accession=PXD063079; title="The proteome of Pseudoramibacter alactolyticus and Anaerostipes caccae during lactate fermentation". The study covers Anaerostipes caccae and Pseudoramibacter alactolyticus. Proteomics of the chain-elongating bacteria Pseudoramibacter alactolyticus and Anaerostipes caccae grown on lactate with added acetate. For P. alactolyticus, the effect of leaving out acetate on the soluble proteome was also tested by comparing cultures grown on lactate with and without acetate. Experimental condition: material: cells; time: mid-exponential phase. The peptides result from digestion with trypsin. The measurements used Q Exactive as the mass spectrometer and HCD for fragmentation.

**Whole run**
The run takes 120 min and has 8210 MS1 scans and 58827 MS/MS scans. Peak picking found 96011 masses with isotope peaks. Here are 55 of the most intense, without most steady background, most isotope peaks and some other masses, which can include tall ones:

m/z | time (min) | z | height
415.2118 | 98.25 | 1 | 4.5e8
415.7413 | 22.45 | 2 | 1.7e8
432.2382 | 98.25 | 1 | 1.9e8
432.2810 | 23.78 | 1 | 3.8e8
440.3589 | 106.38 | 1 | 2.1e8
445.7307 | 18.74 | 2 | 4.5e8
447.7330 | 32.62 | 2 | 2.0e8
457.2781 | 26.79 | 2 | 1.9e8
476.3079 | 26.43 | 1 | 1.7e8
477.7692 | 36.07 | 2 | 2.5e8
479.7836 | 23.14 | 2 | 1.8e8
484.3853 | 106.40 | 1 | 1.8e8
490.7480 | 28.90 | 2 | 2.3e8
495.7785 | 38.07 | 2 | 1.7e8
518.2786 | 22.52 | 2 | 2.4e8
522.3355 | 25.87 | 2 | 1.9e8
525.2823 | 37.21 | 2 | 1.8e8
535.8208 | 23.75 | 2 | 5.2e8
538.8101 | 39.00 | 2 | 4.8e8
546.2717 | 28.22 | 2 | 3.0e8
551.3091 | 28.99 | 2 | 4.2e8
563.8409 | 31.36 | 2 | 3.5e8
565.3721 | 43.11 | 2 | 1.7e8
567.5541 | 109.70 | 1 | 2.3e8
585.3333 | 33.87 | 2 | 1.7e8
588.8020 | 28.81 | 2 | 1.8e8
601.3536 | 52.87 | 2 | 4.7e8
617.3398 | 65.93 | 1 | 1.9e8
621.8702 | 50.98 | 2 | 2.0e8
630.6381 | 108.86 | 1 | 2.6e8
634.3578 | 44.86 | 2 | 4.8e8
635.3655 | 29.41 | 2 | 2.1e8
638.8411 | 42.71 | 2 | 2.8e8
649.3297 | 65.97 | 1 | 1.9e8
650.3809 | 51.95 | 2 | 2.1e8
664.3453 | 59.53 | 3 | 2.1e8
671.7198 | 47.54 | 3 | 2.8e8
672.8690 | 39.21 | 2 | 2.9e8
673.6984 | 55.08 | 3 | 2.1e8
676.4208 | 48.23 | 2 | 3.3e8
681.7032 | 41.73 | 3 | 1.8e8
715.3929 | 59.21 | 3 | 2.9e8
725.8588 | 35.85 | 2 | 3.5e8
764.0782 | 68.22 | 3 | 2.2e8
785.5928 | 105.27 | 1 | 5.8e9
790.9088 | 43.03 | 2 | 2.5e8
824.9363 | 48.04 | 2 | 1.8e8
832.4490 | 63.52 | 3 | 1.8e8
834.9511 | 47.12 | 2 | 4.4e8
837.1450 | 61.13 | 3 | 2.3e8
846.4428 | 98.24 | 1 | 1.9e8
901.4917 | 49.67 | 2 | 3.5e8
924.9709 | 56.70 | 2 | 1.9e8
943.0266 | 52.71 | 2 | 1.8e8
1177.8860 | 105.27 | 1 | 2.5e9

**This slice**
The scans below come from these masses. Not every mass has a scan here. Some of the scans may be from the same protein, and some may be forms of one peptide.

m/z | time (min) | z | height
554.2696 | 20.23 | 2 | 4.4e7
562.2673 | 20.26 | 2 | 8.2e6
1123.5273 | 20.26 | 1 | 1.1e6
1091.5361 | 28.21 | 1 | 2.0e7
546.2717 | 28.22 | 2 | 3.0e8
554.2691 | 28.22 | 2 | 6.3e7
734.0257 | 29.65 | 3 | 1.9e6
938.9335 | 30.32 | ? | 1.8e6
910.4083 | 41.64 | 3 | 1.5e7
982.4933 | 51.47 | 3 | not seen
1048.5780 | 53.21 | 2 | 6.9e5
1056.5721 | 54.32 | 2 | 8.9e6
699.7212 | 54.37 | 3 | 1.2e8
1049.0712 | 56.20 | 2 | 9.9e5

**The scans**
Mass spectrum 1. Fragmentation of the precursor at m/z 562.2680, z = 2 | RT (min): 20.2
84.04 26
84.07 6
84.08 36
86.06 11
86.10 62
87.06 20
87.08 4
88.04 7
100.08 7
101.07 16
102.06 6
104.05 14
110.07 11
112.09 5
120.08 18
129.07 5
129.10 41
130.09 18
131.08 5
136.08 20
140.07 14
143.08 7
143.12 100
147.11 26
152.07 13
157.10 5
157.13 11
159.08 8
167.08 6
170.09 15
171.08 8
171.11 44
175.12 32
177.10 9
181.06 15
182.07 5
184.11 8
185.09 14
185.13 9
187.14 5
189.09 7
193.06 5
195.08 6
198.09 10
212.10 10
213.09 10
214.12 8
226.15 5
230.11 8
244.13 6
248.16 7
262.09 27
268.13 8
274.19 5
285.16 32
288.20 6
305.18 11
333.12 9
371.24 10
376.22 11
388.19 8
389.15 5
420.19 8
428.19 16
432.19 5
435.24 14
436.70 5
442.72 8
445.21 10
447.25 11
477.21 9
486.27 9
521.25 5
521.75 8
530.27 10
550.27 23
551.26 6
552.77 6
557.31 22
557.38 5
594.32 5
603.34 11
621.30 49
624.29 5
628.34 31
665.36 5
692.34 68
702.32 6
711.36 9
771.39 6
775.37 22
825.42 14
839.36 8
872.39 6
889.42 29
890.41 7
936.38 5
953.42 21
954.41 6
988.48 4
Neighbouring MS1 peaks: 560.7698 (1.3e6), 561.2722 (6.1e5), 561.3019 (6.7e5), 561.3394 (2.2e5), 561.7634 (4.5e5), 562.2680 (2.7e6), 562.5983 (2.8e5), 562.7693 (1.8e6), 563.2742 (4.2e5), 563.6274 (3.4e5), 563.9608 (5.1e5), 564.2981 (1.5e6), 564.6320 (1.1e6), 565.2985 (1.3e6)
Fragment annotation: imm. L/I 86.10; imm. N 87.06; imm. D 88.04; imm. M 104.05; imm. R-NH3 112.09; a2 143.12; b2 171.11; y1 175.12; b3-NH3 268.13; b3 285.16; y2 288.20; int(NM[Oxidation]A) 333.12; y3-CH4SO 371.24; y7-CH4SO^2+ 388.19; y7^2+ 420.19; b4 432.19; y3 435.24; y8-CH4SO^2+ 445.21; y8^2+ 477.21; y4-CH4SO 486.27; p-CH4SO^2+ 530.27; y4 550.27; y5-CH4SO 557.31; y5 621.30; y6-CH4SO 628.34; y6 692.34; y8-CH4SO 889.42; y8-NH3 936.38; y8 953.42
First choice: AVNM[Oxidation]AADM[Oxidation]IR (confidence 99%)
Source protein: Acetyl-CoA acetyltransferase (ANACAC_00256, B0M9N4, Anaerostipes caccae)

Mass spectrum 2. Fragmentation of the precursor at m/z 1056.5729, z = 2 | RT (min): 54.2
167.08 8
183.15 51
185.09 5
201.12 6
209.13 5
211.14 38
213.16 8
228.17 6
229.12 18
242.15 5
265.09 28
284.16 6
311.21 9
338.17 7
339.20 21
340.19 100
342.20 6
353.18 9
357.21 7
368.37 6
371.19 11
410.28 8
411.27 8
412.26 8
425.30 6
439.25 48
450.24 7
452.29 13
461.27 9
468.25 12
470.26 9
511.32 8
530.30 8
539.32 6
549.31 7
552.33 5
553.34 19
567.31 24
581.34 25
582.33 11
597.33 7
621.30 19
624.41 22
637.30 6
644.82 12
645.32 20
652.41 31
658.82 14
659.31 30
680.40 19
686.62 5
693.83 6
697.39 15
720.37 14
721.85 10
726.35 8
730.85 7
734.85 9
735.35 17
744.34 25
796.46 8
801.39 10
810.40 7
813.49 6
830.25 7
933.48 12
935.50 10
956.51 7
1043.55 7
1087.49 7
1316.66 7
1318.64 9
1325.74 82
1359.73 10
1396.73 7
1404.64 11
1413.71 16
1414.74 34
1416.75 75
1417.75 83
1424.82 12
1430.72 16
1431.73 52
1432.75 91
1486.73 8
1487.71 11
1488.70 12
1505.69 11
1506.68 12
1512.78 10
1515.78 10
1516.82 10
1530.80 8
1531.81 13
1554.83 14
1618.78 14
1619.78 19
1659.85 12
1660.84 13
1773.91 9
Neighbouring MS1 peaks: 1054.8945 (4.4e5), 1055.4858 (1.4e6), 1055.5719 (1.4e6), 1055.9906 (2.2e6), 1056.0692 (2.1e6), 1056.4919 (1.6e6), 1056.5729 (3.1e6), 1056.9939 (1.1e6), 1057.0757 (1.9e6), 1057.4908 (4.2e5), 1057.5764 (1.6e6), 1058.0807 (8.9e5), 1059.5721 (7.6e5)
Fragment annotation: b3 242.15; a4 311.21; b4 339.20; b5 452.29; y5 461.27; a6 553.34; b6 581.34; y6 621.30; a7 652.41; b7 680.40; y7 720.37; y9 933.48; y14-H2O 1414.74; y14 1432.75; y15 1531.81; y16 1660.84; y17 1773.91
First choice: AGLPIEVP[Oxidation]ATTINVVC[Carbamidomethyl]GSGLK (confidence 35%)
Source protein: Acetyl-CoA acetyltransferase (ANACAC_00256, B0M9N4, Anaerostipes caccae), if the peptide is right

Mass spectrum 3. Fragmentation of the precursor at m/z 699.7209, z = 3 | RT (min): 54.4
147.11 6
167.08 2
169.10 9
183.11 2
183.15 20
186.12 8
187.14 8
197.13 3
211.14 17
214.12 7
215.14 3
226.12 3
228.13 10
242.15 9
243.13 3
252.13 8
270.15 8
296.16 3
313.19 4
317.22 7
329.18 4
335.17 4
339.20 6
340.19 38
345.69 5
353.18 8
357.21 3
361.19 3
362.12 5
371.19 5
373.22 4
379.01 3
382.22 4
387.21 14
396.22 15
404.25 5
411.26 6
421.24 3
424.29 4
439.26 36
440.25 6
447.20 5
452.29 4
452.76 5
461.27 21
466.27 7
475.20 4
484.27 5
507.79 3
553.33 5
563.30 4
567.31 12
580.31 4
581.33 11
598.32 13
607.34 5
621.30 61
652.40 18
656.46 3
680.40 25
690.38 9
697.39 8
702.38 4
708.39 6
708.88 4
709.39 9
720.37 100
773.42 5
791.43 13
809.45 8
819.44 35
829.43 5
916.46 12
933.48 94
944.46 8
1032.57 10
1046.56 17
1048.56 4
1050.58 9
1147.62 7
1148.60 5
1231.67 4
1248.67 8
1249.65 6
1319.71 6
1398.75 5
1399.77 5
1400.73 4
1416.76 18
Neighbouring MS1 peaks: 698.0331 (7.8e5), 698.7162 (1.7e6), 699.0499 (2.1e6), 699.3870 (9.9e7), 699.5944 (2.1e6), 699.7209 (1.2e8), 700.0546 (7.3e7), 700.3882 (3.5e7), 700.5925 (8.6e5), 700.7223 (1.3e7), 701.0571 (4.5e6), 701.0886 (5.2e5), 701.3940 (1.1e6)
Fragment annotation: y1 147.11; int(PA) 169.10; int(LP-CO) 183.15; int(NV-CO) 186.12; int(TI-CO) 187.14; int(VP) 197.13; int(LP) 211.14; int(NV) 214.12; int(TI) 215.14; int(IN) 228.13; b3 242.15; int(IE) 243.13; int(PAT-H2O) 252.13; int(PAT) 270.15; int(NVV) 313.19; y3 317.22; int(TIN) 329.18; b4 339.20; int(PIE) 340.19; int(C[Carbamidomethyl]GSG) 362.12; int(PATT) 371.19; y4 404.25; a5 424.29; int(PIEV) 439.26; b5 452.29; y5 461.27; int(PATTI) 484.27; a6 553.33; b6 581.33; int(PATTIN) 598.32; int(PIEVPA) 607.34; y6 621.30; a7 652.40; b7 680.40; y14^2+ 708.88; y14^2+ isotope 709.39; y7 720.37; y8 819.44; y9-NH3 916.46; y9 933.48; b11-H2O 1032.57; y10 1046.56; b11 1050.58; y11 1147.62; y12 1248.67; y13 1319.71; y14-H2O 1398.75; y14-H2O isotope 1399.77; y14 1416.76
First choice: AGLPIEVPATTINVVC[Carbamidomethyl]GSGLK at M+1 (confidence 99%)
Source protein: Acetyl-CoA acetyltransferase (ANACAC_00256, B0M9N4, Anaerostipes caccae)

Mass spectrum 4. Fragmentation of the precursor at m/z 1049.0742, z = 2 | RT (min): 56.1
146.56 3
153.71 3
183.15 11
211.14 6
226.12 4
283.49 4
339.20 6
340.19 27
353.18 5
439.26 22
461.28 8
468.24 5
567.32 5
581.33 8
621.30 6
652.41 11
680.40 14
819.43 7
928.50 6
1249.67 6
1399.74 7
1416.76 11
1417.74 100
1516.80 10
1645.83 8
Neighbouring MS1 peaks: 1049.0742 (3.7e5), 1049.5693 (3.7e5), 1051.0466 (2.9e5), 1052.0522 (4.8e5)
Fragment annotation: int(LP-CO) 183.15; int(LP) 211.14; b4 339.20; int(PIE) 340.19; int(PIEV) 439.26; y5 461.28; b6 581.33; y6 621.30; b7 680.40; y8 819.43; y18^2+ 928.50; y12 1249.67; y14-H2O 1399.74; y14 1417.74; y15 1516.80; y16 1645.83
First choice: AGLPIEVPATTIN[Deamidated]VVC[Carbamidomethyl]GSGLK (confidence 85%)
Source protein: Acetyl-CoA acetyltransferase (ANACAC_00256, B0M9N4, Anaerostipes caccae)

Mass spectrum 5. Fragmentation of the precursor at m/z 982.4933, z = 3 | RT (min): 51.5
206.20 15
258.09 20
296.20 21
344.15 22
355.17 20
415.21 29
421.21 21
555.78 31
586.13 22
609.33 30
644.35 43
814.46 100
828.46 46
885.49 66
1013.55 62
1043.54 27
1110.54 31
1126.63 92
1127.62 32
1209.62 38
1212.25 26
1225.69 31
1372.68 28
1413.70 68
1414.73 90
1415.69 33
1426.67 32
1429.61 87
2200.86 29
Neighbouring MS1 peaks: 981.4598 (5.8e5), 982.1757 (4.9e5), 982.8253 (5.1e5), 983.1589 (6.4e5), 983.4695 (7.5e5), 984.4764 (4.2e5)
Fragment annotation: int(VDE) 344.15; b10^2+ 555.78; y6 644.35; y8 814.46; y9 885.49; y10 1013.55; b10 1110.54; y11 1126.63; b11 1209.62; y12 1225.69; b12 1372.68
First choice: ANVKPEQVDEVYMGC[Carbamidomethyl]VIQAGLGQNVAR (confidence 90%)
Source protein: Acetyl-CoA acetyltransferase (ANACAC_00256, B0M9N4, Anaerostipes caccae)

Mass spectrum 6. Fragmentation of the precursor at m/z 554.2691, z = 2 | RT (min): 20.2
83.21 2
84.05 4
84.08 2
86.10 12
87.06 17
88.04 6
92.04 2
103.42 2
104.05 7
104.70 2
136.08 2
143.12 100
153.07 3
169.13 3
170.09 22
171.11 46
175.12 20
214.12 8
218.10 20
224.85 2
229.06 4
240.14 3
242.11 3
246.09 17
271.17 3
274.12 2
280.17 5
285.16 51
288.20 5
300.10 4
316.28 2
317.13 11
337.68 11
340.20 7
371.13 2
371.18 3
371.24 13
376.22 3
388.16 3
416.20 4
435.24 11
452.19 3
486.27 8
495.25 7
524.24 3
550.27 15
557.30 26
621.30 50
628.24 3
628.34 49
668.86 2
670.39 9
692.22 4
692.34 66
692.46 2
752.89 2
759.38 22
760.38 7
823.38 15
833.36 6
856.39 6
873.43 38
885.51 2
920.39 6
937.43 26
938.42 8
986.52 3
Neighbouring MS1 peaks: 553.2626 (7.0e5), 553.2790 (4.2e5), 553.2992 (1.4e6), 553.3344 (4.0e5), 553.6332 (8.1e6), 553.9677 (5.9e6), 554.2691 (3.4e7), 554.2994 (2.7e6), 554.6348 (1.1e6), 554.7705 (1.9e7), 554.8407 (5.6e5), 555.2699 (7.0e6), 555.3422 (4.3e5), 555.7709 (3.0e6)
Compared with scan 1, this peptide measures about 16.00 Da lighter. Recurring here: that scan's b2, b3, y1, y2, y3, y4, y5 and y6. Shifted by that mass: scan 1's b4 to 416.20, y8 to 937.43.
Fragment annotation: imm. L/I 86.10; imm. N 87.06; imm. D 88.04; imm. M 104.05; a2 143.12; b2 171.11; y1 175.12; int(VN) 214.12; int(NM-CO) 218.10; int(NM) 246.09; y2-NH3 271.17; int(MAA) 274.12; b3 285.16; y2 288.20; int(NMA) 317.13; y3-CH4SO 371.24; int(NMAA) 388.16; b4 416.20; y3 435.24; y4-CH4SO 486.27; y4 550.27; y5-CH4SO 557.30; y5 621.30; y6-CH4SO 628.34; y6 692.34; y7-CH4SO 759.38; y7 823.38; y8-CH4SO 873.43; y8-NH3 920.39; y8 937.43
First choice: AVNMAADM[Oxidation]IR (confidence 99%)
Source protein: Acetyl-CoA acetyltransferase (ANACAC_00256, B0M9N4, Anaerostipes caccae)

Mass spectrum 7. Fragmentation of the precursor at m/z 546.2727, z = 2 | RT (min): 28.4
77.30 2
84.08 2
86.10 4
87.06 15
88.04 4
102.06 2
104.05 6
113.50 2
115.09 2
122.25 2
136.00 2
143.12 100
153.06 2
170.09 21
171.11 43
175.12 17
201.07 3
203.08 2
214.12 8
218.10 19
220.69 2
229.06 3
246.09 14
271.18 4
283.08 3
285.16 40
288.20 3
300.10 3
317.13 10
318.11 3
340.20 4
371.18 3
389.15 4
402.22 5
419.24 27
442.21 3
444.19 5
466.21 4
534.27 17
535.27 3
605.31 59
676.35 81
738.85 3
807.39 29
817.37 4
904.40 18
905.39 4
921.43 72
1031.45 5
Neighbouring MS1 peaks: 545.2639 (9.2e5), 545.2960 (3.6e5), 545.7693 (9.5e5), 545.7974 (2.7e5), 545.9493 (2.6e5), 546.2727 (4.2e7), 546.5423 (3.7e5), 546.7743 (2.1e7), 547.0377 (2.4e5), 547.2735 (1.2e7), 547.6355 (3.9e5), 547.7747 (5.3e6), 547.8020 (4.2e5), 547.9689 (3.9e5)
Compared with scan 6, this peptide measures about 15.99 Da lighter. The peaks in common include that scan's b2, b3, y1 and y2. Shifted by that mass: scan 6's y3 to 419.24, y4 to 534.27, y5 to 605.31, y6 to 676.35, y7 to 807.39.
Fragment annotation: imm. L/I 86.10; imm. N 87.06; imm. D 88.04; imm. M 104.05; a2 143.12; b2 171.11; y1 175.12; int(MA) 203.08; int(VN) 214.12; int(NM-CO) 218.10; int(NM) 246.09; y2-NH3 271.18; b3 285.16; y2 288.20; int(NMA) 317.13; int(ADM) 318.11; int(MAAD) 389.15; y3-NH3 402.22; y3 419.24; y4 534.27; y5 605.31; y6 676.35; y7 807.39; y8-NH3 904.40; y8 921.43
First choice: AVNMAADMIR (confidence 99%)
Source protein: Acetyl-CoA acetyltransferase (ANACAC_00256, B0M9N4, Anaerostipes caccae)

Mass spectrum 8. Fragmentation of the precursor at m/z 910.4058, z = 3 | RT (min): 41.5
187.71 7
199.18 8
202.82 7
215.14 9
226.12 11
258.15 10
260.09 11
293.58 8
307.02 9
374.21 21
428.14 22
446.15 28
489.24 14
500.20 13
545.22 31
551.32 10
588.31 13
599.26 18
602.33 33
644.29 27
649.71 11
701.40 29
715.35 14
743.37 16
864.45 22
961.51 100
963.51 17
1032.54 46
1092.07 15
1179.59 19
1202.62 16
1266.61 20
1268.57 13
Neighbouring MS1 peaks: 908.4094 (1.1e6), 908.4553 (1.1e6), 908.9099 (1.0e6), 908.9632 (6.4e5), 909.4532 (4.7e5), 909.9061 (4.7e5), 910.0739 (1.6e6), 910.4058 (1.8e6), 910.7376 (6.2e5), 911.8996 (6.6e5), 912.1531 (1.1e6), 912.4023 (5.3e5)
Fragment annotation: b3 260.09; y3 374.21; b5-H2O 428.14; b5 446.15; y4 489.24; b6 545.22; int(PYVLD) 588.31; y5 602.33; b7 644.29; y6 701.40; b8 743.37; y7 864.45; y8 961.51; y9 1032.54; y10 1179.59; y11-CH4SO 1202.62; y11 1266.61
First choice: SGDADVVVAGGC[Carbamidomethyl]ENMSM[Oxidation]APYVLDQAR at M+1 (confidence 85%); SGDADVVVAGGC[Carbamidomethyl]EN[Deamidated]MSM[Oxidation]APYVLDQAR (confidence 10%)
Source protein: Acetyl-CoA acetyltransferase (ANACAC_00256, B0M9N4, Anaerostipes caccae)

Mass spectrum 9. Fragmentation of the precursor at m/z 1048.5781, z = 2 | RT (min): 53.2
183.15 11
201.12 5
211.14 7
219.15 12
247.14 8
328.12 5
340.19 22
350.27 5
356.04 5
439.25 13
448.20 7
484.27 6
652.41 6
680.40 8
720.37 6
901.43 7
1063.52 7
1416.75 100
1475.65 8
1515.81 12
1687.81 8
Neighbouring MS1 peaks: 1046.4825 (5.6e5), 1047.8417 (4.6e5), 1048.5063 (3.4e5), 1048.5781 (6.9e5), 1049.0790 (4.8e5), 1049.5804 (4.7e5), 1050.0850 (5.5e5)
Relative to scan 4, the neutral mass is about 0.99 Da lighter. Recurring here: scan 4's b7. Moved by the same mass: scan 4's y14 to 1416.75, y15 to 1515.81.
Fragment annotation: int(LP-CO) 183.15; int(LP) 211.14; int(PIE) 340.19; int(PIEV) 439.25; a7 652.41; b7 680.40; y7 720.37; y14 1416.75; y15 1515.81
First choice: AGLPIEVPATTINVVC[Carbamidomethyl]GSGLK (confidence 60%)
Source protein: Acetyl-CoA acetyltransferase (ANACAC_00256, B0M9N4, Anaerostipes caccae), if the peptide is right

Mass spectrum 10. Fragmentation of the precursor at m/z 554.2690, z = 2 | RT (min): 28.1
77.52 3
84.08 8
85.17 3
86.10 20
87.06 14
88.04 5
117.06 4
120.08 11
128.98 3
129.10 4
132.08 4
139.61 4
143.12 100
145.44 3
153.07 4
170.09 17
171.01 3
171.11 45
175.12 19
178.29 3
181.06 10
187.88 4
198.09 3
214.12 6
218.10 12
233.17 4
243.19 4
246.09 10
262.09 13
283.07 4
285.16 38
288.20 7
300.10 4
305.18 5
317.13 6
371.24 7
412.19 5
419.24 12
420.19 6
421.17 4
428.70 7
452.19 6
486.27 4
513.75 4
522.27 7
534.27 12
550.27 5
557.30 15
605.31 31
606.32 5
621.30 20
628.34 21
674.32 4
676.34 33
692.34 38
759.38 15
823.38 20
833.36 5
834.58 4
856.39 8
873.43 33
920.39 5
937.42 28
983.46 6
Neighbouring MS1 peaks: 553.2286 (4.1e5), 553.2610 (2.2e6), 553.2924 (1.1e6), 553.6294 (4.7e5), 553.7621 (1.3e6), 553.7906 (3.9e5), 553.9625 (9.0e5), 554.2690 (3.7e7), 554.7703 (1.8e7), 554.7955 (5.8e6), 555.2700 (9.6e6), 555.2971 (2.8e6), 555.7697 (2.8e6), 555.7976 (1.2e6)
Fragment annotation: imm. L/I 86.10; imm. N 87.06; imm. D 88.04; a2 143.12; b2 171.11; y1 175.12; int(VN) 214.12; int(NM[Oxidation]) 262.09; b3 285.16; y2 288.20; y7^2+ 412.19; y3 419.24; p-CH4SO^2+ 522.27; y4 534.27; y5 605.31; y6 676.34; y7-CH4SO 759.38; y7 823.38; y8-CH4SO 873.43; y8-NH3 920.39; y8 937.42
First choice: AVNM[Oxidation]AADMIR (confidence 50%); AVNMAADM[Oxidation]IR (confidence 50%)
Source protein: Acetyl-CoA acetyltransferase (ANACAC_00256, B0M9N4, Anaerostipes caccae)

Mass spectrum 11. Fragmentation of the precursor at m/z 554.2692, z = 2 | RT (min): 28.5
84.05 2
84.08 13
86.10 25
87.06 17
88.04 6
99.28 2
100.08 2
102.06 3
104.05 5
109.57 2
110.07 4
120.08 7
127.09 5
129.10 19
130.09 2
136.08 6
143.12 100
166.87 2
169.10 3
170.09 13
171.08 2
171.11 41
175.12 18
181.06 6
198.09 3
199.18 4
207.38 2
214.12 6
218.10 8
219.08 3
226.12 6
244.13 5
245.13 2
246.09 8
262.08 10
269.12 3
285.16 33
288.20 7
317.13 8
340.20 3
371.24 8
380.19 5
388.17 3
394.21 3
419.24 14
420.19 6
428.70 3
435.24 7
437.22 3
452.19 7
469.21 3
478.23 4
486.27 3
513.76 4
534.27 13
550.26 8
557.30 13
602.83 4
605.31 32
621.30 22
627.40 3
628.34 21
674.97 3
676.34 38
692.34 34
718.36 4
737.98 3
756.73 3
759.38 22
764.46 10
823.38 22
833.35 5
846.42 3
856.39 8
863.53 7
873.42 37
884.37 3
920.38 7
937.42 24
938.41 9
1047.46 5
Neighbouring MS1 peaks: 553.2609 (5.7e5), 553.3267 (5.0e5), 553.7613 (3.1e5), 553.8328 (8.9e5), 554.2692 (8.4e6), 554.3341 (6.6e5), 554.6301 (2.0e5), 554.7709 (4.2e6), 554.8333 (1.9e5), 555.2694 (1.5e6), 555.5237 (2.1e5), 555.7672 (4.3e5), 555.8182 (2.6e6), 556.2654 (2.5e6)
Same precursor as scan 6, but 8 min later. A modification may sit on another residue here, which would move the fragments between the two sites. Shared peaks include that scan's b2, b3, y1, y2, y7 and y8.
Fragment annotation: imm. L/I 86.10; imm. N 87.06; imm. D 88.04; imm. M 104.05; a2 143.12; b2 171.11; y1 175.12; int(VN) 214.12; int(M[Oxidation]A) 219.08; int(NM[Oxidation]) 262.08; b3 285.16; y2 288.20; y3 419.24; y8-CH4SO^2+ 437.22; y8^2+ 469.21; y4 534.27; y5 605.31; y6 676.34; y7-CH4SO 759.38; y7 823.38; y8-CH4SO 873.42; y8 937.42
First choice: AVNM[Oxidation]AADMIR (confidence 75%); AVNMAADM[Oxidation]IR (confidence 20%)
Source protein: Acetyl-CoA acetyltransferase (ANACAC_00256, B0M9N4, Anaerostipes caccae)

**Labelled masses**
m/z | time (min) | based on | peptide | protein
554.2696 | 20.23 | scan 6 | AVNMAADM[Oxidation]IR | Acetyl-CoA acetyltransferase (B0M9N4)
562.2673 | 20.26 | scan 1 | AVNM[Oxidation]AADM[Oxidation]IR | Acetyl-CoA acetyltransferase (B0M9N4)
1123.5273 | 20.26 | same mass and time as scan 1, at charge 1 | AVNM[Oxidation]AADM[Oxidation]IR | Acetyl-CoA acetyltransferase (B0M9N4)
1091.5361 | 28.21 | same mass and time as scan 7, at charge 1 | AVNMAADMIR | Acetyl-CoA acetyltransferase (B0M9N4)
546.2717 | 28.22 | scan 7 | AVNMAADMIR | Acetyl-CoA acetyltransferase (B0M9N4)
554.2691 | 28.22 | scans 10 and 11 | AVNM[Oxidation]AADMIR (site uncertain) | Acetyl-CoA acetyltransferase (B0M9N4)
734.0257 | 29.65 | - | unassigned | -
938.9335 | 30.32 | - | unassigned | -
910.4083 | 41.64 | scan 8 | SGDADVVVAGGC[Carbamidomethyl]ENMSM[Oxidation]APYVLDQAR at M+1 | Acetyl-CoA acetyltransferase (B0M9N4)
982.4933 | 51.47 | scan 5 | ANVKPEQVDEVYMGC[Carbamidomethyl]VIQAGLGQNVAR | Acetyl-CoA acetyltransferase (B0M9N4)
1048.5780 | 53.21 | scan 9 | AGLPIEVPATTINVVC[Carbamidomethyl]GSGLK (uncertain) | Acetyl-CoA acetyltransferase (B0M9N4), if the peptide is right
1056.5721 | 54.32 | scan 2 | AGLPIEVP[Oxidation]ATTINVVC[Carbamidomethyl]GSGLK (only a guess) | Acetyl-CoA acetyltransferase (B0M9N4), if the peptide is right
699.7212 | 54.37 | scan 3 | AGLPIEVPATTINVVC[Carbamidomethyl]GSGLK at M+1 | Acetyl-CoA acetyltransferase (B0M9N4)
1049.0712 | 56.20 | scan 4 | AGLPIEVPATTIN[Deamidated]VVC[Carbamidomethyl]GSGLK | Acetyl-CoA acetyltransferase (B0M9N4)

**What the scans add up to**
- Scans 1, 3, 4, 5, 6, 7, 8, 10 and 11: 4 peptides of Acetyl-CoA acetyltransferase (ANACAC_00256, B0M9N4, Anaerostipes caccae). These scans cover residues 42-68 and 74-130 of its 393 residues. Scans 2 and 9 may belong here too.